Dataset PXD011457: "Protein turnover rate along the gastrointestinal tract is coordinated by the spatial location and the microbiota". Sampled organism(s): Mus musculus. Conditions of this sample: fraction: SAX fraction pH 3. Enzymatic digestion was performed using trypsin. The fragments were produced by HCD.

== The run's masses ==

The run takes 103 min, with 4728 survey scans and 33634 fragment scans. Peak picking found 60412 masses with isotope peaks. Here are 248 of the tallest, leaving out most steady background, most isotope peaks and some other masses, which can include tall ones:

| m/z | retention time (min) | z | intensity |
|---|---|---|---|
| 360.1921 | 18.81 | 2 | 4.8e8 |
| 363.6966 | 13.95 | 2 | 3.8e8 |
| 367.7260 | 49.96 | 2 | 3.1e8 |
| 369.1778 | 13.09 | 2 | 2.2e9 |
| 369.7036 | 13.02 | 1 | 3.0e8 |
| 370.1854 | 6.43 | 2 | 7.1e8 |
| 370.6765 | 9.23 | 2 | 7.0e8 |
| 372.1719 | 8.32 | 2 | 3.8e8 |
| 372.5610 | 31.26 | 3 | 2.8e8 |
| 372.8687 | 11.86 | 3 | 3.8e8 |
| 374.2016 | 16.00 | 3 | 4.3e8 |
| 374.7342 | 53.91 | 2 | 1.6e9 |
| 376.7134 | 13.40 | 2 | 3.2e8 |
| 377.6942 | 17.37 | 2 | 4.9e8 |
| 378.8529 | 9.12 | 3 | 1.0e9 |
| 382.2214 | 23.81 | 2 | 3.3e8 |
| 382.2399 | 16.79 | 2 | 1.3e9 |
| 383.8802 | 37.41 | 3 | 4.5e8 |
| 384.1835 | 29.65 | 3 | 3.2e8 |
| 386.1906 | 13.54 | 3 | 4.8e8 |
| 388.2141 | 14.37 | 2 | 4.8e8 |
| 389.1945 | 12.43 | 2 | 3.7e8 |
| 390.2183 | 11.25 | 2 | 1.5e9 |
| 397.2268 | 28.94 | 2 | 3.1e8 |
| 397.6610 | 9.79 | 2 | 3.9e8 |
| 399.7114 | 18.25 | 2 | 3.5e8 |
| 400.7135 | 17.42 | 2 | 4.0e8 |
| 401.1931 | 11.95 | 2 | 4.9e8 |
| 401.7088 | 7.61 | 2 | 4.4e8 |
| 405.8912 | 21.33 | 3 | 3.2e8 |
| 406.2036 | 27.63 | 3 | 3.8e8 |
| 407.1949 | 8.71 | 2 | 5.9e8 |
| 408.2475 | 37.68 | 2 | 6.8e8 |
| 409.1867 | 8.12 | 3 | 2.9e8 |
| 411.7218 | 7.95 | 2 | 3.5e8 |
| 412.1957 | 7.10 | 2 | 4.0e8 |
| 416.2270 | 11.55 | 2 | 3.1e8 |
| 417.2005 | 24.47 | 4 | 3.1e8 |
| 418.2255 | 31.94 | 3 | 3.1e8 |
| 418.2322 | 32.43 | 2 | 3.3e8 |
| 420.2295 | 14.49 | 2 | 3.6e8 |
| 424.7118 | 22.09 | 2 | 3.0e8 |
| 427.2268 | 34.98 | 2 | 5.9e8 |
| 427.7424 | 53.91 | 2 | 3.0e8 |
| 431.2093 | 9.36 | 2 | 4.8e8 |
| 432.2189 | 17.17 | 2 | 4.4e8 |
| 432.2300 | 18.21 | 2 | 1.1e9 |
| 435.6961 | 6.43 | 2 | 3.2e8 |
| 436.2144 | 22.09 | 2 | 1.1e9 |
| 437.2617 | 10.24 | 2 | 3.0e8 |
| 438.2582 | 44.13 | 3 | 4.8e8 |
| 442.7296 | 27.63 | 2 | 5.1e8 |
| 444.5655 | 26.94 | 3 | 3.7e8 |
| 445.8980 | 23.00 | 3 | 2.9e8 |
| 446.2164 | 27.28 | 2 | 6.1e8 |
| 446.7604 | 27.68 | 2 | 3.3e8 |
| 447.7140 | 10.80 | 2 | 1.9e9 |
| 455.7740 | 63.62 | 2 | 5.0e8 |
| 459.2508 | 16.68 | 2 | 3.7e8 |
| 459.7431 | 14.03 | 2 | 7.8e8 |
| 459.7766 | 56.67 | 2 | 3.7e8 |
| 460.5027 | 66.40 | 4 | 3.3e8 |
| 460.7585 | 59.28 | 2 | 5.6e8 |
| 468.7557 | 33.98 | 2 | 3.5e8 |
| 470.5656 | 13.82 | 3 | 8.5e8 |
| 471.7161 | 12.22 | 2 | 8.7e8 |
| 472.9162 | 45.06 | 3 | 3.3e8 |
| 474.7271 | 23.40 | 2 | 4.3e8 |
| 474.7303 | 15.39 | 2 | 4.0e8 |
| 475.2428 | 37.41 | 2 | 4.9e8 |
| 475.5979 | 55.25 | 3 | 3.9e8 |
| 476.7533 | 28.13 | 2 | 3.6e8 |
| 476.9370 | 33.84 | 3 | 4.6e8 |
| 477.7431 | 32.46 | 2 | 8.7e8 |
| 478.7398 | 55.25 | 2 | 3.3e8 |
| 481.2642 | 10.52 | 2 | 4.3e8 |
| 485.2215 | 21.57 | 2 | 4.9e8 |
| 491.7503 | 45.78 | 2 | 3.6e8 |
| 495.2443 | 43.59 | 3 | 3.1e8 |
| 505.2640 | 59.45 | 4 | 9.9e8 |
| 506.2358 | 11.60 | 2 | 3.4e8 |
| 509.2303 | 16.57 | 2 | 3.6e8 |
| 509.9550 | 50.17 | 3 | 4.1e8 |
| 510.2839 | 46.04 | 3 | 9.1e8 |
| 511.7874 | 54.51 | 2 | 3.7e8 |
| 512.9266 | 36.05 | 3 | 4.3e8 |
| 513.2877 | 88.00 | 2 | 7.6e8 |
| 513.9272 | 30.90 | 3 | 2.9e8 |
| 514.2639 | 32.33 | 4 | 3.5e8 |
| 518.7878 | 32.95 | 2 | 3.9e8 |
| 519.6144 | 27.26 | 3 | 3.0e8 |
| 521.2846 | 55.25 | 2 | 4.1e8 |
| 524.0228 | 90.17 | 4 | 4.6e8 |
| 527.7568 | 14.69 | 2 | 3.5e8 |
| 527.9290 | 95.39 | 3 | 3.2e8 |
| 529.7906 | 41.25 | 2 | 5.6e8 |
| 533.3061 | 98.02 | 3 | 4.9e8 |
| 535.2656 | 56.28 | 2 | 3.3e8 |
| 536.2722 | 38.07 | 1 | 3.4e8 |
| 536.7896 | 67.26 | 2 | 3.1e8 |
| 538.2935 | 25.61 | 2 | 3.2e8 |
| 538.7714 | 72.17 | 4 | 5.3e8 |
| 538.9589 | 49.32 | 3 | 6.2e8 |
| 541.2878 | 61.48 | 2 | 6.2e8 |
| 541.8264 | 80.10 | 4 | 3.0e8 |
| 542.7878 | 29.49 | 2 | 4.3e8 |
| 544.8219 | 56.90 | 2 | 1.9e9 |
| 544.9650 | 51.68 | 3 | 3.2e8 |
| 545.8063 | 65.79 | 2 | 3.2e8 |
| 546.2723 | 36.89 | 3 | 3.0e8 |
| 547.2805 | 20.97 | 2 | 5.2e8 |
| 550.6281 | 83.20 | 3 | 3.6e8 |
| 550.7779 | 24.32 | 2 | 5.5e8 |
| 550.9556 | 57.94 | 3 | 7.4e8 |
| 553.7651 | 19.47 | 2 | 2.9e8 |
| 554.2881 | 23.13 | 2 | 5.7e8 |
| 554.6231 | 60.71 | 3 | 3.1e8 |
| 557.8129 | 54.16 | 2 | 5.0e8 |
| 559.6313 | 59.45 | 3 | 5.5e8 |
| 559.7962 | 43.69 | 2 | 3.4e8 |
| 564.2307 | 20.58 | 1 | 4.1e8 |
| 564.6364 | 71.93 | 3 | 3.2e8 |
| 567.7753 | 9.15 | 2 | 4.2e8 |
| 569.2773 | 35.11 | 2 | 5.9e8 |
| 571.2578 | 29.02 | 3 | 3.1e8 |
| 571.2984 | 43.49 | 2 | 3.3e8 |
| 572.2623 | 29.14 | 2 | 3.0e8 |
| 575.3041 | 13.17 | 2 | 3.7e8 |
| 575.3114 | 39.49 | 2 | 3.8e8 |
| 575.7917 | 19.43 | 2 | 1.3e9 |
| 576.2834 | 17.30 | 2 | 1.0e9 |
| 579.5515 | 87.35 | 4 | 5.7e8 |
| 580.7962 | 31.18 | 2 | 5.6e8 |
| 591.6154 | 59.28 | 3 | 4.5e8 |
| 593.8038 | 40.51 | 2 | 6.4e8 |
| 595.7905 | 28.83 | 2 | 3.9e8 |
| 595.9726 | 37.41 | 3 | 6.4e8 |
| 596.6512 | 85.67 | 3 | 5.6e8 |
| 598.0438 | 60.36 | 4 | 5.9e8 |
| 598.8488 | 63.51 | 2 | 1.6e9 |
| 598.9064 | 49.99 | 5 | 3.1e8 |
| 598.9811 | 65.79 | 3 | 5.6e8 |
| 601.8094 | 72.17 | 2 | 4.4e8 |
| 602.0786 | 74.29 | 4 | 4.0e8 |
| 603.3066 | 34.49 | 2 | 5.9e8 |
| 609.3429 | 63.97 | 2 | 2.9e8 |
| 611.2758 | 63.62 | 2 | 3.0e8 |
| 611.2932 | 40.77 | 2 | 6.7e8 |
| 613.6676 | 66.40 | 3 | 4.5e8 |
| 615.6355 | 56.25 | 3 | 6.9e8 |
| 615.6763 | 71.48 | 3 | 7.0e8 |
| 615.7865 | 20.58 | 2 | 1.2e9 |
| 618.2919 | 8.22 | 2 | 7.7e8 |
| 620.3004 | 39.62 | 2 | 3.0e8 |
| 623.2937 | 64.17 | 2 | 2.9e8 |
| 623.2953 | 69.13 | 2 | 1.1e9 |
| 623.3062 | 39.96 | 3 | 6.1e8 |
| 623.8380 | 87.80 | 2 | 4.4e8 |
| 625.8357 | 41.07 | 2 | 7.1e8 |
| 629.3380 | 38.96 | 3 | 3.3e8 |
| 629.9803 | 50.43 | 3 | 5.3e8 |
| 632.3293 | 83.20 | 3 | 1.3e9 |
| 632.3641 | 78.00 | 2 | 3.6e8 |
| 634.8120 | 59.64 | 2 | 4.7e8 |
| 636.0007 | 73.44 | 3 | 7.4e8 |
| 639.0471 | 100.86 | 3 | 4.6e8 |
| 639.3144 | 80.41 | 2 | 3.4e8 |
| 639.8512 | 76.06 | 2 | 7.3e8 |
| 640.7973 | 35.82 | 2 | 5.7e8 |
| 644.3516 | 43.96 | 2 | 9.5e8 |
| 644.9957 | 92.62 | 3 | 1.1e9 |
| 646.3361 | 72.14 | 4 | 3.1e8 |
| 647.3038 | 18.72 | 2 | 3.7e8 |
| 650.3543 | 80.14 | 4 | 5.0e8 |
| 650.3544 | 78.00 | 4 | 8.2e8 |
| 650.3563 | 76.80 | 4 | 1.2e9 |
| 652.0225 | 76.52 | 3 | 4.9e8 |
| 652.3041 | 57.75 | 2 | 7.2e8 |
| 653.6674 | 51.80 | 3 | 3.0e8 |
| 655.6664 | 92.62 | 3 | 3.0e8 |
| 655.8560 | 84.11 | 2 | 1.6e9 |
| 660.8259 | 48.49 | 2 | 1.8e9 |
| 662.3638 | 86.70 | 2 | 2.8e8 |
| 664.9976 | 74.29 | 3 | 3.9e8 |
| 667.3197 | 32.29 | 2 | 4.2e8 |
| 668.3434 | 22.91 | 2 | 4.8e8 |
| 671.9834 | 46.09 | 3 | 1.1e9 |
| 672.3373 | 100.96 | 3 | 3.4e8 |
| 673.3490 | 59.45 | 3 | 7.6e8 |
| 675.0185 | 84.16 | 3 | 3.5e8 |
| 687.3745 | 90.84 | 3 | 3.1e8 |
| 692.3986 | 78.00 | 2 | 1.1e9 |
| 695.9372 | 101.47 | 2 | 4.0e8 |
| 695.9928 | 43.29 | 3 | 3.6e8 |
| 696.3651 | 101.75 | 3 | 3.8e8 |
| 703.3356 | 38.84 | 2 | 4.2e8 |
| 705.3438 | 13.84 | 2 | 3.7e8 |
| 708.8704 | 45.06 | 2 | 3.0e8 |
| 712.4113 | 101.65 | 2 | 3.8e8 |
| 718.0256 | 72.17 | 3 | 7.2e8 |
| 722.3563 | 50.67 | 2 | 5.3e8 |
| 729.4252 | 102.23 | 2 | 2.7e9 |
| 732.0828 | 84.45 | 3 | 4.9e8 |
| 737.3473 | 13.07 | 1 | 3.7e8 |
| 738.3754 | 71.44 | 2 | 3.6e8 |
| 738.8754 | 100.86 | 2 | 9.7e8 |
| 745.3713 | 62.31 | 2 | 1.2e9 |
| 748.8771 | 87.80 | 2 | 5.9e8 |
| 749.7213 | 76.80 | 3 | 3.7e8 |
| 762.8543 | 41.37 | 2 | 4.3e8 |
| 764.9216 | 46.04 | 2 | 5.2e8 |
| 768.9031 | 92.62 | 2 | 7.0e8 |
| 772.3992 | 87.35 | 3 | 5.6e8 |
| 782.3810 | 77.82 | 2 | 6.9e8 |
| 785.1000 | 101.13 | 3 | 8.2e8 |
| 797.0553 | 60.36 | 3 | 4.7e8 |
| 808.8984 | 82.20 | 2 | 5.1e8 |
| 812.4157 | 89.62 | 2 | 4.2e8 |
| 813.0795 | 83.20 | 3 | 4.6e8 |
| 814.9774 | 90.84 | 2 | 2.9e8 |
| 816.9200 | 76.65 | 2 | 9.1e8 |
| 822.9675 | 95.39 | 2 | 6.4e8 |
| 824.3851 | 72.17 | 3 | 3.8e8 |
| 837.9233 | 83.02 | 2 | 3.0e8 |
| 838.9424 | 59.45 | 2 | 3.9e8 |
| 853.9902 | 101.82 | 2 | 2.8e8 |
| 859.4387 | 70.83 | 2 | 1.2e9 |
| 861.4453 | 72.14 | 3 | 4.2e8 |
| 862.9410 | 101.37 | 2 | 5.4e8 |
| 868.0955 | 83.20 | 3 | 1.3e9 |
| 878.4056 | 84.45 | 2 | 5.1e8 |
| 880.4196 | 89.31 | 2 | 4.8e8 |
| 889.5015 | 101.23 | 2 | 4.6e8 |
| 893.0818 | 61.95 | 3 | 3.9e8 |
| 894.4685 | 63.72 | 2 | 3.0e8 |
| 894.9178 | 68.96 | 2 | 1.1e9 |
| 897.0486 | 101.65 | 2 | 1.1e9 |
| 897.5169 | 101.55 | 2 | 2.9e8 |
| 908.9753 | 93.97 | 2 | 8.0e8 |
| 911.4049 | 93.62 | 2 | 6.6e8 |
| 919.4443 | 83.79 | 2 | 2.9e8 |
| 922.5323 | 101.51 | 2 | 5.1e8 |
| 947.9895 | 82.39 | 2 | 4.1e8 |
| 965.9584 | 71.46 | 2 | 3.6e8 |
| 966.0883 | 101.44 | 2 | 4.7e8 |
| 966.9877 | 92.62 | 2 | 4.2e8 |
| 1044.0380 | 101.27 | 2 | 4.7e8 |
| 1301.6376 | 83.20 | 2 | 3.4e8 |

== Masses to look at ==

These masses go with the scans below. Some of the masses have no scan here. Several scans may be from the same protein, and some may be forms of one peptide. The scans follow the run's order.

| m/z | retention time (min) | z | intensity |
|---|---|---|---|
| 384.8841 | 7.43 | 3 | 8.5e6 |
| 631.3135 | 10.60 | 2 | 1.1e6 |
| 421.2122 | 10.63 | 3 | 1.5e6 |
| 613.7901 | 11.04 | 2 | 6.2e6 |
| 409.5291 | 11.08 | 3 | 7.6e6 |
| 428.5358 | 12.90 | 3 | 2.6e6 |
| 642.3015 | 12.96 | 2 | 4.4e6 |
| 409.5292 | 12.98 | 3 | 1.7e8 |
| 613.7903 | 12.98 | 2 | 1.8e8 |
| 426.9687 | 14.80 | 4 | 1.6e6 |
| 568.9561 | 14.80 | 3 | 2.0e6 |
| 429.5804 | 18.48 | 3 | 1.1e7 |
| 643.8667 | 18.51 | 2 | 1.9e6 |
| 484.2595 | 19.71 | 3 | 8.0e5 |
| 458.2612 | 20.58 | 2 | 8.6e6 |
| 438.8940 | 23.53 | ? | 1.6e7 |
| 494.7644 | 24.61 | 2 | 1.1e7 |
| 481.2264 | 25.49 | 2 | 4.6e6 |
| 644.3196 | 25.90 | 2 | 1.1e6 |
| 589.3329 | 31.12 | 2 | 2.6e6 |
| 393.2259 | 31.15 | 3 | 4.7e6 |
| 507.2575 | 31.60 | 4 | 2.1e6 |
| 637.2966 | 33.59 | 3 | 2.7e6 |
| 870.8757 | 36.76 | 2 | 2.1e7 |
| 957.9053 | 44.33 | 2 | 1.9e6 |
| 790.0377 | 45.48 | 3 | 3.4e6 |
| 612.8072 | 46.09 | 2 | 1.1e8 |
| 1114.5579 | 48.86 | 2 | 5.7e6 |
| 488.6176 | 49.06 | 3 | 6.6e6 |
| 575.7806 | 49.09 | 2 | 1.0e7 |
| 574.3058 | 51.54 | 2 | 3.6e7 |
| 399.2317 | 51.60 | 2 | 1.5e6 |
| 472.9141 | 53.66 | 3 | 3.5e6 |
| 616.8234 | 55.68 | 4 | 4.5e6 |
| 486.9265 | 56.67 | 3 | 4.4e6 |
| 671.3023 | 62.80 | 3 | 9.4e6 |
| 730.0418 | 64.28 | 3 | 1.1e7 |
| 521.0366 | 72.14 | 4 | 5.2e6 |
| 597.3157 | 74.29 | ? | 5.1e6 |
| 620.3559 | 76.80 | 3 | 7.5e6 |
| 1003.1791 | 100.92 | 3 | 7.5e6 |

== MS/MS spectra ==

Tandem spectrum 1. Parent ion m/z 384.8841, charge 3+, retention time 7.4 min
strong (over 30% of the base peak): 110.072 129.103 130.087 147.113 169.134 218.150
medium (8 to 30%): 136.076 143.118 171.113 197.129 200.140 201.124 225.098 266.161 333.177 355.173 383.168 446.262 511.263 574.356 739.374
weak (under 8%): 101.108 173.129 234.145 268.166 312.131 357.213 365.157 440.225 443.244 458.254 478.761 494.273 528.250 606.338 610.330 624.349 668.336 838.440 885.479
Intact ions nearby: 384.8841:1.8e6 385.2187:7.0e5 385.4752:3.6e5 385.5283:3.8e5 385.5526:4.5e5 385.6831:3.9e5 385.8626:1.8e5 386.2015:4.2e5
Assignments:
y1 +K	147.113
y2 +A	218.150
y3 +D	333.177
y4 +I	446.262
y5 +K	574.356
y8 +SSH	885.479
y8²⁺	443.244
y9²⁺ +A	478.761
b2 +PV	197.129
b3 +A	268.166
y1-H2O	129.103
y1-NH3	130.087
y2-H2O	200.140
y2-NH3	201.124
a2	169.134
VA-CO internal	143.118
VA internal	171.113
SH internal	225.098
HK internal	266.161
SSH internal	312.131
KID internal	357.213
ASSH internal	383.168
SSHK internal	440.225
HKID internal	494.273
Imm-K	101.108
Imm-H	110.072
Best match: PVASSHKIDAK
ID confidence: 99%
Alternative assignments: none in contention

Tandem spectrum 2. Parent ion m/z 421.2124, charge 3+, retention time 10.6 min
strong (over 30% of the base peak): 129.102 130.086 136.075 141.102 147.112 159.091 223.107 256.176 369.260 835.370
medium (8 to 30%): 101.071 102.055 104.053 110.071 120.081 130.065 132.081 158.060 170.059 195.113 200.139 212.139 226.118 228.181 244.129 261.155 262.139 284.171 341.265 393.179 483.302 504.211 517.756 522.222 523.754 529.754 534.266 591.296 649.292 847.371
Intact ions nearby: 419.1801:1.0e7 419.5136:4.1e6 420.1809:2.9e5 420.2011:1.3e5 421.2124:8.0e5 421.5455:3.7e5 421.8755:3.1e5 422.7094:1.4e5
Assignments:
y1 +K	147.112
y2 +D	262.139
y3 +M	393.179
y4 +E	522.222
b2 +RV	256.176
b3 +L	369.260
b4 +N	483.302
y1-H2O	129.102
y1-NH3	130.086
y2-H2O	244.129
y4-H2O	504.211
b2-NH3²⁺	120.081
a2	228.181
a3	341.265
Imm-Q	101.071
Imm-E	102.055
Imm-M	104.053
Best match: RVLNQEEMDK
ID confidence: 99%
Alternative assignments: none in contention

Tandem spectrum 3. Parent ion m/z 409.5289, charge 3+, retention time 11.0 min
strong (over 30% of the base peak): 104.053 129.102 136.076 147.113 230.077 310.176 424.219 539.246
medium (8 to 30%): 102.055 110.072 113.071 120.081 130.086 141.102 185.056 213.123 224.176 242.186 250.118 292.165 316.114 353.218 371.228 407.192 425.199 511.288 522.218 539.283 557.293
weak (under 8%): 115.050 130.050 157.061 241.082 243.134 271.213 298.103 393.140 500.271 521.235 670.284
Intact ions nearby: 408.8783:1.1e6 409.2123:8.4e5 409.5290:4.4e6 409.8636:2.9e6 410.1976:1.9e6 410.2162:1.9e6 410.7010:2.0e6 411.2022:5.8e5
Assignments:
y1 +K	147.113
y2 +Y	310.176
y3 +N	424.219
y4 +D	539.246
y5 +M	670.284
b2 +KL	242.186
b3 +E	371.228
b4 +E	500.271
b5 +G	557.293
y1-H2O	129.102
y1-NH3	130.086
y2-H2O	292.165
y3-NH3	407.192
y4-H2O	521.235
y4-NH3	522.218
b2-H2O	224.176
b3-H2O	353.218
b5-H2O	539.283
DN internal	230.077
LE internal	243.134
EEG-H2O internal	298.103
EEG internal	316.114
DNY internal	393.140
Imm-E	102.055
Imm-M	104.053
Imm-Y	136.076
Best match: KLEEGMDNYK
ID confidence: 99%
Alternative assignments: none in contention

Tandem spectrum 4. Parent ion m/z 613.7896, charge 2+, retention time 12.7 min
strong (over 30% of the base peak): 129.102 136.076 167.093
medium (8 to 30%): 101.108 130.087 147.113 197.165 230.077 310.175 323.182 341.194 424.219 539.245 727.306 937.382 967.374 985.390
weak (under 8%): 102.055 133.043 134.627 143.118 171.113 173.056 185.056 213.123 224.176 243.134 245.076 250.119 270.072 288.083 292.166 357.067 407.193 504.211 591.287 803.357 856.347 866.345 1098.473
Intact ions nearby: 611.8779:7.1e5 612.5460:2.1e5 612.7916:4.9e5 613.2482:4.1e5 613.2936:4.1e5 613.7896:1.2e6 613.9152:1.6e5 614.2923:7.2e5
The same neutral mass as scan 3, at another charge, but 2 min later. Shared peaks include scan 3's y1, y2, y3 and y4.
Assignments:
y1 +K	147.113
y2 +Y	310.175
y3 +N	424.219
y4 +D	539.245
y6 +GM	727.306
y7 +E	856.347
y8 +E	985.390
y9 +L	1098.473
b7	803.357
y1-H2O	129.102
y1-NH3	130.087
y2-H2O	292.166
y3-NH3	407.193
y8-H2O	967.374
b2-H2O	224.176
a1	101.108
DN internal	230.077
LE internal	243.134
Imm-E	102.055
Imm-Y	136.076
Best match: KLEEGMDNYK
ID confidence: 99%
Alternative assignments: none in contention

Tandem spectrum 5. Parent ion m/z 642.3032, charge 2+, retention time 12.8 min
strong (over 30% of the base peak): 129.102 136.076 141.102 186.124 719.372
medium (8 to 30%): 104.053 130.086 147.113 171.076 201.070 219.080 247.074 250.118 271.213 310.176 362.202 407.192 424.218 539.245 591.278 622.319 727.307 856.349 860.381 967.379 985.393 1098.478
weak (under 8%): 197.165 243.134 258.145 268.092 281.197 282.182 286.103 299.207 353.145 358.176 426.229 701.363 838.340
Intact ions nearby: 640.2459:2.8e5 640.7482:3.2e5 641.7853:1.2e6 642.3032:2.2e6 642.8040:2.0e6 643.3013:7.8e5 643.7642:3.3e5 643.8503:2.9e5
Relative to scan 3, this peptide measures about 57.03 Da heavier. The peaks in common include that scan's y1, y2, y3 and y4. Shifted by that mass: that scan's b2 to 299.207, y5 to 727.307 (y6 here).
Assignments:
y1 +K	147.113
y2 +Y	310.176
y3 +N	424.218
y4 +D	539.245
y6 +GM	727.307
y7 +E	856.349
y8 +E	985.393
y9 +L	1098.478
b1 +(cam)-K	186.124
b2 +L	299.207
b7	860.381
y1-H2O	129.102
y1-NH3	130.086
y3-NH3	407.192
y7-H2O	838.340
y8-H2O	967.379
b2-H2O	281.197
b2-NH3	282.182
a2	271.213
MD-CO internal	219.080
LE internal	243.134
MD internal	247.074
Imm-M	104.053
Imm-Y	136.076
Best match: (cam)-KLEEGMDNYK
ID confidence: 80%
Alternative assignments: K(cam)LEEGMDNYK, probability 10%

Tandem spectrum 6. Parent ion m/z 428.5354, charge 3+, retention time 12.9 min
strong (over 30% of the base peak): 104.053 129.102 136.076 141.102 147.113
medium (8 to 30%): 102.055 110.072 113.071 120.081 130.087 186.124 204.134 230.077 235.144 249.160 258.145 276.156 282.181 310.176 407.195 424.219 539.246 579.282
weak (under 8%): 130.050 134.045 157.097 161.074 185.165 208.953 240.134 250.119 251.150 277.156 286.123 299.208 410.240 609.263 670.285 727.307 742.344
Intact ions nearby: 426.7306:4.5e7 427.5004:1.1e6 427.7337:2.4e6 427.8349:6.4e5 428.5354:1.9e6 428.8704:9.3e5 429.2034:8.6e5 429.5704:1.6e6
Relative to scan 3, this peptide measures about 57.02 Da heavier. Shared peaks include scan 3's y1, y2, y3, y4 and y5. Shifted by that mass: scan 3's b2 to 299.208.
Assignments:
y1 +K	147.113
y2 +Y	310.176
y3 +N	424.219
y4 +D	539.246
y5 +M	670.285
y6 +G	727.307
y7³⁺ +E	286.123
b1 +(cam)-K	186.124
b2 +L	299.208
y1-H2O	129.102
y1-NH3	130.087
y3-NH3	407.195
b2-NH3	282.181
b2-H2O²⁺	141.102
b3-H2O	410.240
DN internal	230.077
Imm-E	102.055
Imm-M	104.053
Imm-Y	136.076
Best match: (cam)-KLEEGMDNYK
ID confidence: 80%
Alternative assignments: K(cam)LEEGMDNYK, probability 10%

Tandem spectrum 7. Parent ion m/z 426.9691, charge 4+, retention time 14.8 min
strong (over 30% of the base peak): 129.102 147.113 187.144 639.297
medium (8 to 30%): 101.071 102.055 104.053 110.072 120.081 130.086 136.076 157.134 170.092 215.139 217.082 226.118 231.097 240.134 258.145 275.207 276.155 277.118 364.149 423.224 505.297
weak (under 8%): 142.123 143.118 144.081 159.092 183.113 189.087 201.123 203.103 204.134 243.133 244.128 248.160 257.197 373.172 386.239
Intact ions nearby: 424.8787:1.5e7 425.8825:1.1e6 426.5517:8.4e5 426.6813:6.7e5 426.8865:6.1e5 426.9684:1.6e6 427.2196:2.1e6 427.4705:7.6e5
Assignments:
y1 +K	147.113
y2 +K	275.207
y4 +TE	505.297
b2 +IE	243.133
y1-H2O	129.102
y1-NH3	130.086
y2-H2O	257.197
y3-H2O	386.239
y7-NH3²⁺	423.224
a2	215.139
DKE internal	373.172
Imm-E	102.055
Best match: IEEVDKEDEITEKK
ID confidence: 90%
Alternative assignments: none in contention

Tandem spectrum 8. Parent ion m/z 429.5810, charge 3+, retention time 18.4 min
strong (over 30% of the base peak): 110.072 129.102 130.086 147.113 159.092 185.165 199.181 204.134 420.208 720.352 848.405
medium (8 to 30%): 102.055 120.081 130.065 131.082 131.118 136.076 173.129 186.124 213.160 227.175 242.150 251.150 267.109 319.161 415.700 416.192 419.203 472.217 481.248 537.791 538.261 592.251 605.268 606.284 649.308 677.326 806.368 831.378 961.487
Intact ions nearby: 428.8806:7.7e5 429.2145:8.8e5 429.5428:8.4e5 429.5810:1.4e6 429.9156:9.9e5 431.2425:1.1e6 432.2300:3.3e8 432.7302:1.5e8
Assignments:
y1 +K	147.113
y5	649.308
y6 +A	720.352
y7 +Q	848.405
y8 +I	961.487
y8²⁺	481.248
y9²⁺ +I	537.791
b2 +VI	213.160
y1-H2O	129.102
y1-NH3	130.086
y7-NH3	831.378
y7-H2O²⁺	415.700
y7-NH3²⁺	416.192
a2	185.165
Imm-E	102.055
Best match: VIIIQAC(cam)RGEK
ID confidence: 98%
Alternative assignments: none in contention

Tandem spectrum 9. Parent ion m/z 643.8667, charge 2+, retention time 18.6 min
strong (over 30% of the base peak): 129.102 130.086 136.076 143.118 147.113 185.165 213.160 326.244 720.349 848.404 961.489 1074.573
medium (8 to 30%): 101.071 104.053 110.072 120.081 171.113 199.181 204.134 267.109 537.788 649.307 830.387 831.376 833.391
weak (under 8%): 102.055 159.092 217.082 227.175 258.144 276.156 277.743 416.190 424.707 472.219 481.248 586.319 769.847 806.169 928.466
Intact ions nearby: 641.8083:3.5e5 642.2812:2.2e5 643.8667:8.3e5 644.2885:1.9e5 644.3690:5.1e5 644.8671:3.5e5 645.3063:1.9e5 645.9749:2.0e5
Same neutral mass as scan 8, at another charge and at about the same time. Recurring here: scan 8's b2, y1, y5, y6, y7, y8, y8²⁺ and y9²⁺.
Assignments:
y1 +K	147.113
y2 +E	276.156
y5 +C(cam)RG	649.307
y6 +A	720.349
y7 +Q	848.404
y7²⁺	424.707
y8 +I	961.489
y8²⁺	481.248
y9 +I	1074.573
y9²⁺	537.788
b2 +VI	213.160
b3 +I	326.244
y1-H2O	129.102
y1-NH3	130.086
y2-H2O	258.144
y7-H2O	830.387
y7-NH3	831.376
y7-NH3²⁺	416.190
a2	185.165
II-CO internal	199.181
II internal	227.175
Imm-Q	101.071
Imm-E	102.055
Best match: VIIIQAC(cam)RGEK
ID confidence: 99%
Alternative assignments: none in contention

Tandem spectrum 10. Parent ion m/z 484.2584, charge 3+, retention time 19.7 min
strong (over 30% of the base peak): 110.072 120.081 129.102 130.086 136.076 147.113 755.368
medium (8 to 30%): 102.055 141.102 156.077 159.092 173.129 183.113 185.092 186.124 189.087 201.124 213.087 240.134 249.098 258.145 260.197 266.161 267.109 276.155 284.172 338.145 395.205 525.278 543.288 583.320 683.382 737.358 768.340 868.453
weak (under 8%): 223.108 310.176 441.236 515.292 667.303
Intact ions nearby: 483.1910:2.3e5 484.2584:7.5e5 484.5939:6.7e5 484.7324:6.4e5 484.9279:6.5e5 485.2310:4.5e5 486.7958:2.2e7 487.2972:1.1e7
Assignments:
y1 +K	147.113
y2 +H	284.172
y5 +VAE	583.320
b5	543.288
b7 +PD	755.368
b8 +I	868.453
y1-H2O	129.102
y1-NH3	130.086
y2-H2O	266.161
y3-H2O	395.205
b5-H2O	525.278
b7-H2O	737.358
a1	102.055
a5	515.292
LS-CO internal	173.129
LS-H2O internal	183.113
SP internal	185.092
LS internal	201.124
PD internal	213.087
EH-H2O internal	249.098
EH internal	267.109
AEH internal	338.145
Imm-H	110.072
Best match: EGRLSPDIVAEHK
ID confidence: 90%
Alternative assignments: none in contention

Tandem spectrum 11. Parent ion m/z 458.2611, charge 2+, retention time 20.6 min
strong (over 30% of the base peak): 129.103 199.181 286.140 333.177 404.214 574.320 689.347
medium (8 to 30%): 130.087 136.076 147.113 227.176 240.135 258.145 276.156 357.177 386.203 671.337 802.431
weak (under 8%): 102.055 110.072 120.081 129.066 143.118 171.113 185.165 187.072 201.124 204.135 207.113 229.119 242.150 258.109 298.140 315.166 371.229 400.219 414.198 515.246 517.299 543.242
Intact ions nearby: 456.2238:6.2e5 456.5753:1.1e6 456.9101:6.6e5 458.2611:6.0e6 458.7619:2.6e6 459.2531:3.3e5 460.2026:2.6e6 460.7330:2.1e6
Assignments:
y1 +K	147.113
y2 +E	276.156
y3 +G	333.177
y4 +A	404.214
y5 +L	517.299
y6 +G	574.320
y7 +D	689.347
y8 +I	802.431
b2 +II	227.176
y1-H2O	129.103
y1-NH3	130.087
y2-H2O	258.145
y3-H2O	315.166
y4-H2O	386.203
y7-H2O	671.337
a2	199.181
AG internal	129.066
GL-CO internal	143.118
GL internal	171.113
GE internal	187.072
ID-CO internal	201.124
ID internal	229.119
GLA internal	242.150
AGE internal	258.109
IDG internal	286.140
DGLA internal	357.177
Imm-E	102.055
Best match: IIDGLAGEK
ID confidence: 99%
Alternative assignments: none in contention

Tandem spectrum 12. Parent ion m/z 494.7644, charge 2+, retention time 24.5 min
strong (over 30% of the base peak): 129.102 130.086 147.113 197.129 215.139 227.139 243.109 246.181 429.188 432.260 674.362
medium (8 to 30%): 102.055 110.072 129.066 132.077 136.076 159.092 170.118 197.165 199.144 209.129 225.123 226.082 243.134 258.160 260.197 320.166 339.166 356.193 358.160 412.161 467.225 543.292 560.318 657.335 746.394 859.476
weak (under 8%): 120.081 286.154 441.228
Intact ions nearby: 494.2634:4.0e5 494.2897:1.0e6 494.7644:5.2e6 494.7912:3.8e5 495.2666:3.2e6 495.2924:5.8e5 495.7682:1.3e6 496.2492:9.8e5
Assignments:
y1 +K	147.113
y2 +L	260.197
y7	859.476
b3 +EVE	358.160
y1-H2O	129.102
y1-NH3	130.086
a1	102.055
Best match: EVELEELK
ID confidence: 99%
Alternative assignments: none in contention

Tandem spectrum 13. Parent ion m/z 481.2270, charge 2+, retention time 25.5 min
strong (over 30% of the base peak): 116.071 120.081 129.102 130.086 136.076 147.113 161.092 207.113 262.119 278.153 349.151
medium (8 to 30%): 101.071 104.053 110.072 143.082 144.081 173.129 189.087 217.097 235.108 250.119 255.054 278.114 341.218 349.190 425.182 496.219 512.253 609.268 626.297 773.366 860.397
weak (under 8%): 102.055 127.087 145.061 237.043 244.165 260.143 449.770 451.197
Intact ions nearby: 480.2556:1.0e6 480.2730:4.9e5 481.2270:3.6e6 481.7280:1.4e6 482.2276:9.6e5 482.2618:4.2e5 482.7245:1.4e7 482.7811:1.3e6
Assignments:
y1 +K	147.113
y2 +M	278.153
y3 +A	349.190
y4 +Y	512.253
y5 +N	626.297
y6 +F	773.366
y7 +S	860.397
b2 +TS	189.087
y1-H2O	129.102
y1-NH3	130.086
y2-H2O	260.143
y5-NH3	609.268
a2	161.092
SF-CO internal	207.113
SF-H2O internal	217.097
SF internal	235.108
NY-CO internal	250.119
FN internal	262.119
NY internal	278.114
SFN internal	349.151
FNY internal	425.182
FNYA internal	496.219
Imm-M	104.053
Imm-F	120.081
Imm-Y	136.076
Best match: TSFNYAMK
ID confidence: 99%
Alternative assignments: none in contention

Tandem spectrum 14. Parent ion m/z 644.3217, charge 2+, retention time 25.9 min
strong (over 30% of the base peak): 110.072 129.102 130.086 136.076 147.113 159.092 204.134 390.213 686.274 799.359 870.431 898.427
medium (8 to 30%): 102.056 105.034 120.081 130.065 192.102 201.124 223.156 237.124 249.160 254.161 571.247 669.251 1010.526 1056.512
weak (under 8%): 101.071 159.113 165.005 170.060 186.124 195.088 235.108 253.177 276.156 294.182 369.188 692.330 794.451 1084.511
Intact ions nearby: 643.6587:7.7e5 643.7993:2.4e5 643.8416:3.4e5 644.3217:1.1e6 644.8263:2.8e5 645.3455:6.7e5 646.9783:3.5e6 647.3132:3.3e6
Assignments:
y1 +K	147.113
y2 +G	204.134
y3 +W	390.213
b2 +RP	254.161
b3 +D	369.188
b5 +SD	571.247
b6 +D	686.274
b7 +I	799.359
b8 +V	898.427
b9 +W	1084.511
y1-H2O	129.102
y1-NH3	130.086
y2-H2O	186.124
b6-NH3	669.251
a8	870.431
a9	1056.512
Imm-W	159.092
Best match: RPDSDDIVWGK
ID confidence: 99%
Alternative assignments: none in contention

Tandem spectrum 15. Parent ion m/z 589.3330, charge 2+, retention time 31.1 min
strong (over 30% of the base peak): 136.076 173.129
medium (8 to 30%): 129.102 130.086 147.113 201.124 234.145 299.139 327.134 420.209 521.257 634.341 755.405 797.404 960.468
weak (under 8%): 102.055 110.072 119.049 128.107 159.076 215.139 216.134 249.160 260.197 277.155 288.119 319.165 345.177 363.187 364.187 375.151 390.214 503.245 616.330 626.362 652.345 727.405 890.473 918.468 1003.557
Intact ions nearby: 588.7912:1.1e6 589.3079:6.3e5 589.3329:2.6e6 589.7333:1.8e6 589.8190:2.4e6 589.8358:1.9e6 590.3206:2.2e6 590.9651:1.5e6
Assignments:
y1 +K	147.113
y2 +L	260.197
b6	626.362
b7 +E	755.405
b8 +Y	918.468
y1-H2O	129.102
y1-NH3	130.086
a7	727.405
a8	890.473
Imm-E	102.055
Imm-Y	136.076
Best match: VREALGEYLK
ID confidence: 90%
Alternative assignments: none in contention

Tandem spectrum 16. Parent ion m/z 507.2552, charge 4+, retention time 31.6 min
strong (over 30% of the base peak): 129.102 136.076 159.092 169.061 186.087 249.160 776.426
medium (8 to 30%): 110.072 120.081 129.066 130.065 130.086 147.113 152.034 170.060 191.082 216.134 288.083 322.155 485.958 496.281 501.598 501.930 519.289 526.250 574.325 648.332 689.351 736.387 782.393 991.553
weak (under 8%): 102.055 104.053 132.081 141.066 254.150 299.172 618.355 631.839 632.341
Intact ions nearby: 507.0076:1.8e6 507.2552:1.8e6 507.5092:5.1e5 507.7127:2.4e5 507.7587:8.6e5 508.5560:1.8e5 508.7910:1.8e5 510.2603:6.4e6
Assignments:
y1 +K	147.113
y4 +SER	519.289
y5 +V	618.355
y7 +GT	776.426
y9 +SK	991.553
y9²⁺	496.281
y11²⁺ +GV	574.325
y12²⁺ +D	631.839
y13²⁺ +D	689.351
y14²⁺ +W	782.393
b2 +GQ	186.087
b3 +L	299.172
y1-H2O	129.102
y1-NH3	130.086
b2-NH3	169.061
SK internal	216.134
DDG internal	288.083
Imm-E	102.055
Imm-Y	136.076
Imm-W	159.092
y12²⁺ isotope	632.341
Best match: GQLYWDDGVSKGTVSERK with an M+1 precursor
ID confidence: 99%
Alternative assignments: none in contention

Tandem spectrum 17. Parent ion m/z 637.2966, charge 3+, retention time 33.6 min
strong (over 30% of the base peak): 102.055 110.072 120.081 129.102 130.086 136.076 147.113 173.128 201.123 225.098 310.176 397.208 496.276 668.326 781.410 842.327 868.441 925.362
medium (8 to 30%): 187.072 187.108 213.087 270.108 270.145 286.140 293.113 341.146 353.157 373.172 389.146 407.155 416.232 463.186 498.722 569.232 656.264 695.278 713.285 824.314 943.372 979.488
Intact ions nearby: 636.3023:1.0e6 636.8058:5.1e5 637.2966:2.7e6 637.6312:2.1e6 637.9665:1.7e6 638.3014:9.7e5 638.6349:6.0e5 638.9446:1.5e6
Assignments:
y1 +K	147.113
y2 +Y	310.176
y3 +S	397.208
y4 +V	496.276
y6 +GD	668.326
y7 +I	781.410
y8 +S	868.441
b2 +HS	225.098
b4 +GA	353.157
b6 +TD	569.232
b7 +S	656.264
b8 +G	713.285
b9 +E	842.327
b10 +T	943.372
y1-H2O	129.102
y1-NH3	130.086
b8-H2O	695.278
b9-H2O	824.314
b10-H2O	925.362
b10-H2O²⁺	463.186
TV-CO internal	173.128
GE internal	187.072
VS internal	187.108
TV internal	201.123
IGD internal	286.140
SIGD internal	373.172
Imm-E	102.055
Imm-H	110.072
Imm-Y	136.076
Best match: HSGATDSGETVSIGDVSYK
ID confidence: 99%
Alternative assignments: none in contention

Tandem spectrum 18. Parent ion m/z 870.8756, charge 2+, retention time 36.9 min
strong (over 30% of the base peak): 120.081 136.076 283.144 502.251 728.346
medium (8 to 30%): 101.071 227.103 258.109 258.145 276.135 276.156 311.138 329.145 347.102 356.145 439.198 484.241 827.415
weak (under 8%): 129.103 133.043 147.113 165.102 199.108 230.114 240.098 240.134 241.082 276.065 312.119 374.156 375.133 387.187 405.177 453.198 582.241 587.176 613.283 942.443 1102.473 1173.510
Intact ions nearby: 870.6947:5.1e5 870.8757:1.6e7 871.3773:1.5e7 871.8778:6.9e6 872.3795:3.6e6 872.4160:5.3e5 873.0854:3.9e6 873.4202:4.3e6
Assignments:
y1 +K	147.113
y2 +E	276.156
y4 +PE	502.251
y6 +PE	728.346
y7 +V	827.415
y8 +D	942.443
y9 +C(cam)	1102.473
y10 +A	1173.510
b2 +YF	311.138
b3 +Q	439.198
y1-H2O	129.103
y2-H2O	258.145
y3-H2O	387.187
y4-H2O	484.241
y5-H2O	613.283
a2	283.144
PE-CO internal	199.108
PE internal	227.103
QE-CO internal	230.114
QE-H2O internal	240.098
QE internal	258.109
C(cam)D internal	276.065
FQ internal	276.135
QEA internal	329.145
AC(cam)D internal	347.102
EPE internal	356.145
C(cam)DV internal	375.133
FQE internal	405.177
PEPE internal	453.198
PEPEE internal	582.241
Imm-Q	101.071
Imm-F	120.081
Imm-C(cam)	133.043
Imm-Y	136.076
Best match: YFQEAC(cam)DVPEPEEK
ID confidence: 99%
Alternative assignments: none in contention

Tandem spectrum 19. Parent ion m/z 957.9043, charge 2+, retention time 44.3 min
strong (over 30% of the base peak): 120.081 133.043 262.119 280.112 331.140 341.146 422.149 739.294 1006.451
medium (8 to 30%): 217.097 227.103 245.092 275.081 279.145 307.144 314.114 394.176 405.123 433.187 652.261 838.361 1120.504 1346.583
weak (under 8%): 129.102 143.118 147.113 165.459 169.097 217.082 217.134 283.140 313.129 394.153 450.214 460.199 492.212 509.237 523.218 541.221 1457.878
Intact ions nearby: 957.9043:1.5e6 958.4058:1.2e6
Assignments:
y1 +K	147.113
y2 +C(cam)	307.144
y3 +S	394.176
y4 +E	523.218
y5 +E	652.261
y6 +S	739.294
y7 +V	838.361
y9 +PA	1006.451
y10 +N	1120.504
y12 +PE	1346.583
b2 +FN	262.119
b3 +C(cam)	422.149
y1-H2O	129.102
b2-NH3	245.092
b3-NH3	405.123
a3	394.153
PA internal	169.097
SE internal	217.082
PE internal	227.103
NC(cam) internal	275.081
NPA internal	283.140
PEN internal	341.146
PENPA internal	509.237
Imm-F	120.081
Imm-C(cam)	133.043
Best match: FNC(cam)FPENPAVSEESC(cam)K
ID confidence: 99%
Alternative assignments: none in contention

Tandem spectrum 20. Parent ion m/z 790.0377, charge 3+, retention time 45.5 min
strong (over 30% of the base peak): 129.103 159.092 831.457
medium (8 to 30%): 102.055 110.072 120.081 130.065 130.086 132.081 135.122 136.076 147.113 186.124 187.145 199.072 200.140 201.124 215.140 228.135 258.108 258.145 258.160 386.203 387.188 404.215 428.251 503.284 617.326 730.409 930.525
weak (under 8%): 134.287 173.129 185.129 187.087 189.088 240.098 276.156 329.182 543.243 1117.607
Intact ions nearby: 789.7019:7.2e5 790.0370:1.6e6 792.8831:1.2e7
Assignments:
y1 +K	147.113
y2 +E	276.156
y3 +Q	404.215
y4 +V	503.284
y5 +N	617.326
y6 +L	730.409
y7 +T	831.457
y8 +V	930.525
y1-H2O	129.103
y1-NH3	130.086
y2-H2O	258.145
y3-H2O	386.203
y3-NH3	387.188
b2-H2O	199.072
b5-H2O	543.243
a1	102.055
a2	189.088
VT-CO internal	173.129
TL-CO internal	187.145
LN-CO internal	200.140
VT internal	201.124
TL internal	215.140
LN internal	228.135
QE-H2O internal	240.098
QE internal	258.108
TLN internal	329.182
VTLN internal	428.251
Imm-W	159.092
Best match: ESKTDNESSEGSWVTLNVQEK with an M+1 precursor
ID confidence: 90%
Alternative assignments: none in contention

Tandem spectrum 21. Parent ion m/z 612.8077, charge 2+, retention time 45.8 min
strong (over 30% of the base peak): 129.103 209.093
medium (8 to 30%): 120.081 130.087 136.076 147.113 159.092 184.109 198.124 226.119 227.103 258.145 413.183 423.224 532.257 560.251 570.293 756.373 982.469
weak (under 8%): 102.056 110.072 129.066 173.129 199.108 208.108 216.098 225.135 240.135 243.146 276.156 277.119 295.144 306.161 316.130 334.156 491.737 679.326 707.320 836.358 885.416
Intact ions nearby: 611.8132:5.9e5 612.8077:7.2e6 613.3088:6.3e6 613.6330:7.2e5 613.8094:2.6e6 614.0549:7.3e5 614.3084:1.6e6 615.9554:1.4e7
Assignments:
y1 +K	147.113
y2 +E	276.156
y3 +F	423.224
y4 +F	570.293
y5 +W	756.373
y6 +E	885.416
y7 +P	982.469
y7²⁺	491.737
b2 +NK	243.146
y1-H2O	129.103
y1-NH3	130.087
y2-H2O	258.145
b2-H2O	225.135
b2-NH3	226.119
PEW internal	413.183
PEWF internal	560.251
PEWFF internal	707.320
PEWFFE internal	836.358
Imm-E	102.056
Imm-F	120.081
Imm-W	159.092
Best match: NKPEWFFEK
ID confidence: 99%
Alternative assignments: none in contention

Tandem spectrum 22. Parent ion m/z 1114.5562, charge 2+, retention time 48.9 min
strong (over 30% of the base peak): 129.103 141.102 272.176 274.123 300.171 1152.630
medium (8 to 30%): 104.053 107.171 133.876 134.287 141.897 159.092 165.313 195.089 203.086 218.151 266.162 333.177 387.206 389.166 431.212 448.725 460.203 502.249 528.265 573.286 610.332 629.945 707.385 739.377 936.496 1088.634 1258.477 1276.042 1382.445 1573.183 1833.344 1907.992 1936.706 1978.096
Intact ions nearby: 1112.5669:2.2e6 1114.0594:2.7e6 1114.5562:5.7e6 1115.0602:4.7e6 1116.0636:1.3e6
Assignments:
y2 +AK	218.151
y3 +D	333.177
y11	1152.630
b2 +LW	300.171
b3 +M	431.212
b4 +A	502.249
b5 +A	573.286
y1-H2O	129.103
a2	272.176
MA internal	203.086
HK internal	266.162
MAA internal	274.123
WMA internal	389.166
WMAA internal	460.203
Imm-M	104.053
Imm-W	159.092
Best match: LWMAAMQQDPVASSHKIDAK with an M+1 precursor
ID confidence: 90%
Alternative assignments: none in contention

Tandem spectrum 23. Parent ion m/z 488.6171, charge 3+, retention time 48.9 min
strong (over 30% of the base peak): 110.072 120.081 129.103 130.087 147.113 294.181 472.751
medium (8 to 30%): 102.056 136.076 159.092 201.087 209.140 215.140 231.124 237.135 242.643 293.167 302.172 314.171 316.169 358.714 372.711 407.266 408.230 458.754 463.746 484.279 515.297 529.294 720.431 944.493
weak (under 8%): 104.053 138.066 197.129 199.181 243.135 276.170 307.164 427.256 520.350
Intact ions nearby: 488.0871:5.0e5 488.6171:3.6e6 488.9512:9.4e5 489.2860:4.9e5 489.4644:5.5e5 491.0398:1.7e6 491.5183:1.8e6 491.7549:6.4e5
Assignments:
y1 +K	147.113
y2 +F	294.181
y3 +I	407.266
y4 +I	520.350
y6 +AE	720.431
b2 +HV	237.135
b5²⁺ +KHE	316.169
b6²⁺ +L	372.711
b7²⁺ +A	408.230
b8 +E	944.493
b8²⁺	472.751
b9²⁺ +I	529.294
y1-H2O	129.103
y1-NH3	130.087
y2-H2O	276.170
b4-H2O	484.279
b4-H2O²⁺	242.643
b4-NH3²⁺	243.135
b5-H2O²⁺	307.164
b8-H2O²⁺	463.746
a2	209.140
AE internal	201.087
ELA internal	314.171
LAEI internal	427.256
Imm-E	102.056
Imm-H	110.072
Imm-F	120.081
Best match: HVKHELAEIIFK
ID confidence: 99%
Alternative assignments: none in contention

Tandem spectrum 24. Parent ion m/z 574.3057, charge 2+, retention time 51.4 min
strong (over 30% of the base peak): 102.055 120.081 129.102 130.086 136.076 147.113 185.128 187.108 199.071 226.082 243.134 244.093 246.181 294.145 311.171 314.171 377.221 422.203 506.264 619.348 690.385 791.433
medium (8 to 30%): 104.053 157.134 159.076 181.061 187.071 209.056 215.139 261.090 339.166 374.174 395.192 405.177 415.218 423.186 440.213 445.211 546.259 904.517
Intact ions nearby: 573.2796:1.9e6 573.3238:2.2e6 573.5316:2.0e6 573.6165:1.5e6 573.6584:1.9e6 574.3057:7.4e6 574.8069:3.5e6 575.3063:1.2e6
Assignments:
y1 +K	147.113
y2 +V	246.181
y3 +M	377.221
y4 +E	506.264
y5 +L	619.348
y6 +A	690.385
y7 +T	791.433
y8 +L	904.517
b2 +EN	244.093
y1-H2O	129.102
y1-NH3	130.086
b2-H2O	226.082
b3-H2O	339.166
b4-H2O	440.213
a1	102.055
AL-CO internal	157.134
AL internal	185.128
LT internal	215.139
LE internal	243.134
EM internal	261.090
ALE internal	314.171
LEM internal	374.174
TALE internal	415.218
ALEM internal	445.211
Imm-M	104.053
Best match: ENLTALEMVK
ID confidence: 99%
Alternative assignments: none in contention

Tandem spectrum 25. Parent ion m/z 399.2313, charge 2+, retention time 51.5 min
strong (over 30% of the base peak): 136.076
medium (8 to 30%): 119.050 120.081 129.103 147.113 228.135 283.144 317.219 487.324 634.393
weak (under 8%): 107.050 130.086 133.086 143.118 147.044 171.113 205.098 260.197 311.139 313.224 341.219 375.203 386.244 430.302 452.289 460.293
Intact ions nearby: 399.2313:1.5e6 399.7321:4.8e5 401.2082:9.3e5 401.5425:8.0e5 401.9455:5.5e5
Assignments:
y1 +K	147.113
y2 +L	260.197
y3 +G	317.219
y4 +L	430.302
y5 +G	487.324
y6 +F	634.393
b2 +YF	311.139
y1-H2O	129.103
y1-NH3	130.086
a2	283.144
GL-CO internal	143.118
GL internal	171.113
FG internal	205.098
GLG internal	228.135
GLGL internal	341.219
FGLG internal	375.203
Imm-F	120.081
Imm-Y	136.076
Best match: YFGLGLK
ID confidence: 99%
Alternative assignments: none in contention

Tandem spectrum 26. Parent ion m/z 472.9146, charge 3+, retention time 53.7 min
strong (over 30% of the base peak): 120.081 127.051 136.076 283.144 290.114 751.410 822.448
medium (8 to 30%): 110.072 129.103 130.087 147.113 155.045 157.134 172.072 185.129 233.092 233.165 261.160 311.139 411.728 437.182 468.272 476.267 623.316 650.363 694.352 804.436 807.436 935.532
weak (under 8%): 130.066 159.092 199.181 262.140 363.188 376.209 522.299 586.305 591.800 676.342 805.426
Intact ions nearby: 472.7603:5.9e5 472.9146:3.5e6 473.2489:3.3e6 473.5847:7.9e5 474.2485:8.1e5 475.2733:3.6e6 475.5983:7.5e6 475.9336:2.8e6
Assignments:
y1 +K	147.113
y5	650.363
y6 +T	751.410
y6²⁺	376.209
y7 +A	822.448
y7²⁺	411.728
y8 +L	935.532
y8²⁺	468.272
b2 +GN	172.072
y1-H2O	129.103
y1-NH3	130.087
y7-H2O	804.436
y7-NH3	805.426
b2-NH3	155.045
LA-CO internal	157.134
LA internal	185.129
FL-CO internal	233.165
FL internal	261.160
YF-CO internal	283.144
YF internal	311.139
Imm-F	120.081
Imm-Y	136.076
Best match: GNYFLATFRAEK
ID confidence: 99%
Alternative assignments: none in contention

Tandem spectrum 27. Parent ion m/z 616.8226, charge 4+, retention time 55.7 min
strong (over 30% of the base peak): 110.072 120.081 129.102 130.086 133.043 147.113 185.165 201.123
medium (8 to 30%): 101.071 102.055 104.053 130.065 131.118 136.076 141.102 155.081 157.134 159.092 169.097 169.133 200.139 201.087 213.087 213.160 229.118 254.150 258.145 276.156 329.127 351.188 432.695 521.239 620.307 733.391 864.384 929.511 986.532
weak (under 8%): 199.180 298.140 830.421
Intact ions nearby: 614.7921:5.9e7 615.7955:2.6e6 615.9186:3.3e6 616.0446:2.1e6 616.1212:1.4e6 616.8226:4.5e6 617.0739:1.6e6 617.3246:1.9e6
Assignments:
y1 +K	147.113
y2 +E	276.156
y4 +NM	521.239
y5 +V	620.307
y6 +L	733.391
y8 +PV	929.511
y9 +G	986.532
b2 +VL	213.160
y1-H2O	129.102
y1-NH3	130.086
y2-H2O	258.145
a2	185.165
GPV internal	254.150
PAE internal	298.140
C(cam)PA internal	329.127
Imm-E	102.055
Imm-M	104.053
Imm-H	110.072
Imm-C(cam)	133.043
Best match: VLC(cam)PAETNHVDIKGPVLVNMEK with an M+1 precursor
ID confidence: 70%
Alternative assignments: VLC(cam)PAETN(deam)HVDIKGPVLVNMEK, probability 20%

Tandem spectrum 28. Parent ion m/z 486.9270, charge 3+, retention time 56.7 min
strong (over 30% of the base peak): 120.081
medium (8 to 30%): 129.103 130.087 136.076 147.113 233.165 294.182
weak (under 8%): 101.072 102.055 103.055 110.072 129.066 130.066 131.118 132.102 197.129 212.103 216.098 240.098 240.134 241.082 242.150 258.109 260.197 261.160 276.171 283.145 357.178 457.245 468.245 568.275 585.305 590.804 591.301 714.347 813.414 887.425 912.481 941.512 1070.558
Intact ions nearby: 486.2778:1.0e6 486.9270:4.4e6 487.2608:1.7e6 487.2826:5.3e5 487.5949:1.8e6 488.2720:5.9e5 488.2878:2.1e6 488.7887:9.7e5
Assignments:
y1 +K	147.113
y2 +F	294.182
y3 +Y	457.245
y4 +Q	585.305
y5 +E	714.347
y6 +V	813.414
y7 +K	941.512
y8 +E	1070.558
b2 +FL	261.160
y1-H2O	129.103
y1-NH3	130.087
y2-H2O	276.171
y4-NH3	568.275
y9-H2O²⁺	590.804
y9-NH3²⁺	591.301
a2	233.165
QE-H2O internal	240.098
LQ internal	242.150
QE internal	258.109
VEQ internal	357.178
Imm-Q	101.072
Imm-E	102.055
Imm-F	120.081
Imm-Y	136.076
Best match: FLQEKVEQYFK
ID confidence: 99%
Alternative assignments: none in contention

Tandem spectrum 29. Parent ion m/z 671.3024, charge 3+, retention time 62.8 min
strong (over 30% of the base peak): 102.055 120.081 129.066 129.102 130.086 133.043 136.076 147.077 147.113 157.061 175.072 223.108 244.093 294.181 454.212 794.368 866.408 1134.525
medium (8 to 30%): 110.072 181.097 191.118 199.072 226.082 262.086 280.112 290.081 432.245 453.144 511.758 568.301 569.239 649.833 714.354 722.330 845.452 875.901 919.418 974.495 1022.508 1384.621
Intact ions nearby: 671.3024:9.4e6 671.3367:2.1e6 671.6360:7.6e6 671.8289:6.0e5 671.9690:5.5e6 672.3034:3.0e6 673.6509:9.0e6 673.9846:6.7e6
Assignments:
y1 +K	147.113
y2 +F	294.181
y3 +C(cam)	454.212
y4 +D	569.239
y7 +PSI	866.408
y8 +R	1022.508
y8²⁺	511.758
y9²⁺ +L	568.301
y10²⁺ +Y	649.833
y11²⁺ +E	714.354
y12²⁺ +C(cam)	794.368
y13²⁺ +Y	875.901
y14²⁺ +S	919.418
b2 +SS	175.072
b12²⁺	722.330
y1-H2O	129.102
y1-NH3	130.086
b2-H2O	157.061
b3-H2O	244.093
a2	147.077
C(cam)E-CO internal	262.086
C(cam)E internal	290.081
YC(cam)E internal	453.144
Imm-E	102.055
Imm-F	120.081
Imm-C(cam)	133.043
Imm-Y	136.076
Best match: SSSYC(cam)EYLRPSIDC(cam)FK
ID confidence: 99%
Alternative assignments: none in contention

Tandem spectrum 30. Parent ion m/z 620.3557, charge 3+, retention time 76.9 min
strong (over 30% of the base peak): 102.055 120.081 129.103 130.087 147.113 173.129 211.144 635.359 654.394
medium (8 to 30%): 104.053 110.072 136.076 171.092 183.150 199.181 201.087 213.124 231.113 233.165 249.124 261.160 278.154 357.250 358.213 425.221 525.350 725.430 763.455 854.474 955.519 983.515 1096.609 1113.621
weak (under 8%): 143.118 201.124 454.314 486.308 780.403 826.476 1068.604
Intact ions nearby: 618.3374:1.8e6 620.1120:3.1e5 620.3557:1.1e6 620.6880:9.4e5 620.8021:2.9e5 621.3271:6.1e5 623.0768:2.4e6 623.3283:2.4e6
Assignments:
y1 +K	147.113
y2 +M	278.154
y3 +F	425.221
y5 +PL	635.359
y6 +K	763.455
b4	454.314
b5 +A	525.350
b6 +E	654.394
b7 +A	725.430
b8 +E	854.474
b9 +E	983.515
b10 +L	1096.609
y1-H2O	129.103
y1-NH3	130.087
a8	826.476
a9	955.519
a10	1068.604
PL-CO internal	183.150
AE internal	201.087
PL internal	211.144
LF-CO internal	233.165
LF internal	261.160
PLF internal	358.213
KPLF internal	486.308
Imm-E	102.055
Imm-M	104.053
Imm-F	120.081
Best match: RLLAAEAEELKPLFMK
ID confidence: 99%
Alternative assignments: none in contention

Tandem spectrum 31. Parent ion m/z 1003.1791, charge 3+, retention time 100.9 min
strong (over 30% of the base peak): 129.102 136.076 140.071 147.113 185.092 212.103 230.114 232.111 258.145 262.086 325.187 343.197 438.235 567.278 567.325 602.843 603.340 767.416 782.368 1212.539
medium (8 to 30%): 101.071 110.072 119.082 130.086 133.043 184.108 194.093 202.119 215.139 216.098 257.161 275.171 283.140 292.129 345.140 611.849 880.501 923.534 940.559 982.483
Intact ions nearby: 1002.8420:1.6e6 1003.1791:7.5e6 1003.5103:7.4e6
Assignments:
y1 +K	147.113
y2 +Q	275.171
y3 +Y	438.235
y4 +E	567.278
y6 +SQ	782.368
y8 +SL	982.483
y10 +DD	1212.539
b2 +QT	230.114
b3 +I	343.197
b8	940.559
b11²⁺ +PNA	611.849
y1-H2O	129.102
y1-NH3	130.086
y2-H2O	257.161
y2-NH3	258.145
b2-H2O	212.103
b3-H2O	325.187
b8-NH3	923.534
b10-H2O²⁺	567.325
b11-H2O²⁺	602.843
b11-NH3²⁺	603.340
a1	101.071
a2	202.119
TI internal	215.139
SQ internal	216.098
TC(cam) internal	262.086
PNA internal	283.140
YQ internal	292.129
SQE internal	345.140
Imm-C(cam)	133.043
Imm-Y	136.076
Best match: QTIITLRNPNAVLTC(cam)VDDSLSQEYQK with an M+1 precursor
ID confidence: 90%
Alternative assignments: none in contention

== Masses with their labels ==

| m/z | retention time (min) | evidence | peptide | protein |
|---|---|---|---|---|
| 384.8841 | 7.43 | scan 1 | PVASSHKIDAK | Gsto1 |
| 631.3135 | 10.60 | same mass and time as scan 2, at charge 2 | RVLNQEEMDK | Casp1 |
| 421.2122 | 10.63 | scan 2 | RVLNQEEMDK | Casp1 |
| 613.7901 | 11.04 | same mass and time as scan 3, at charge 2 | KLEEGMDNYK | Gsto1 |
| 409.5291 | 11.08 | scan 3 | KLEEGMDNYK | Gsto1 |
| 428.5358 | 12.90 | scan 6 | (cam)-KLEEGMDNYK (site uncertain) | Gsto1 |
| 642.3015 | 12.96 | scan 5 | (cam)-KLEEGMDNYK (site uncertain) | Gsto1 |
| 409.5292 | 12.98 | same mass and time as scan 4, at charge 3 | KLEEGMDNYK | Gsto1 |
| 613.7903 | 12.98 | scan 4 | KLEEGMDNYK | Gsto1 |
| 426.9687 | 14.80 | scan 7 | IEEVDKEDEITEKK | Nop58 |
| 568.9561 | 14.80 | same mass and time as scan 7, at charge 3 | IEEVDKEDEITEKK | Nop58 |
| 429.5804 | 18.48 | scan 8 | VIIIQAC(cam)RGEK | Casp1 |
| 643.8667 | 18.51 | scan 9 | VIIIQAC(cam)RGEK | Casp1 |
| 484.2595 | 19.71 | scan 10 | EGRLSPDIVAEHK | Nqo1 |
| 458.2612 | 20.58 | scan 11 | IIDGLAGEK | Vwa8 |
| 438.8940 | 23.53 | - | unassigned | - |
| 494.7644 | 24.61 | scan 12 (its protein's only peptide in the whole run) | EVELEELK | Sycp1 (rests on one peptide) |
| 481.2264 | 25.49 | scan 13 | TSFNYAMK | Nqo1 |
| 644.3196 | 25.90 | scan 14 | RPDSDDIVWGK | Mgam2-ps |
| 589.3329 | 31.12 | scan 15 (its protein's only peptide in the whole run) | VREALGEYLK | Ahsa2 (rests on one peptide) |
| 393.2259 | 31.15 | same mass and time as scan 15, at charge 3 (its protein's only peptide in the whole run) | VREALGEYLK | Ahsa2 (rests on one peptide) |
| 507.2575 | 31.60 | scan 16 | GQLYWDDGVSKGTVSERK with an M+1 precursor | Mgam2-ps |
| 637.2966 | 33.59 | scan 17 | HSGATDSGETVSIGDVSYK | Vwa8 |
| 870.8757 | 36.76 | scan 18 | YFQEAC(cam)DVPEPEEK | Iqgap2 |
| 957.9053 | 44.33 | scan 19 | FNC(cam)FPENPAVSEESC(cam)K | Mgam2-ps |
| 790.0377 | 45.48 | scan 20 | ESKTDNESSEGSWVTLNVQEK with an M+1 precursor | Iqgap2 |
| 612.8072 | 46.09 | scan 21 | NKPEWFFEK | Gsto1 |
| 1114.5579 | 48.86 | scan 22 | LWMAAMQQDPVASSHKIDAK with an M+1 precursor | Gsto1 |
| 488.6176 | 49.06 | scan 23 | HVKHELAEIIFK | Mrps17 |
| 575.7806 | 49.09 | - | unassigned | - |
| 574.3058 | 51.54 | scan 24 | ENLTALEMVK | Casp1 |
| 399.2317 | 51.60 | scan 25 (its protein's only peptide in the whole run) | YFGLGLK | Gbp7 (rests on one peptide) |
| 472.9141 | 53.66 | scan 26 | GNYFLATFRAEK | Mgam2-ps |
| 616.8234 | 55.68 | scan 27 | VLC(cam)PAETNHVDIKGPVLVNMEK with an M+1 precursor (uncertain) | Vwa8 |
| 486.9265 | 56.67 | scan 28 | FLQEKVEQYFK | Pitrm1 |
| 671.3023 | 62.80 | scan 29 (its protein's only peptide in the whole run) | SSSYC(cam)EYLRPSIDC(cam)FK | Pnpla6 (rests on one peptide) |
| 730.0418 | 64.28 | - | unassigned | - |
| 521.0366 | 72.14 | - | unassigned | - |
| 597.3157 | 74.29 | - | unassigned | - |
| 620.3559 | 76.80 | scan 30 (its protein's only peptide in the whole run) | RLLAAEAEELKPLFMK | Soat1 (rests on one peptide) |
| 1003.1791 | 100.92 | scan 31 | QTIITLRNPNAVLTC(cam)VDDSLSQEYQK with an M+1 precursor | Iqgap2 |

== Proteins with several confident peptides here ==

- Scans 1, 3, 4, 5, 6, 21 and 22: 4 peptides of Glutathione S-transferase omega-1 (Gsto1, O09131). These scans cover residues 58-66, 152-161 and 200-219 of its 240 residues.
- Scans 2, 8, 9 and 24: 3 peptides of Caspase-1 (Casp1, P29452). These scans cover residues 33-42, 203-212 and 278-288 of its 402 residues.
- Scans 10 and 13: 2 peptides of NAD(P)H dehydrogenase [quinone] 1 (Nqo1, Q64669). These scans cover residues 16-23 and 78-90 of its 274 residues.
- Scans 11, 17 and 27: 3 peptides of von Willebrand factor A domain-containing protein 8 (Vwa8, Q8CC88). These scans cover residues 47-65, 1062-1083 and 1684-1692 of its 1905 residues.
- Scans 14, 16, 19 and 26: 4 peptides of Sucrase-isomaltase, intestinal (Mgam2-ps, A0A571BDS5). These scans cover residues 803-820, 916-931, 1305-1315 and 1725-1736 of its 2379 residues.
- Scans 18, 20 and 31: 3 peptides of Ras GTPase-activating-like protein IQGAP2 (Iqgap2, Q3UQ44). These scans cover residues 232-257, 588-608 and 1178-1191 of its 1575 residues.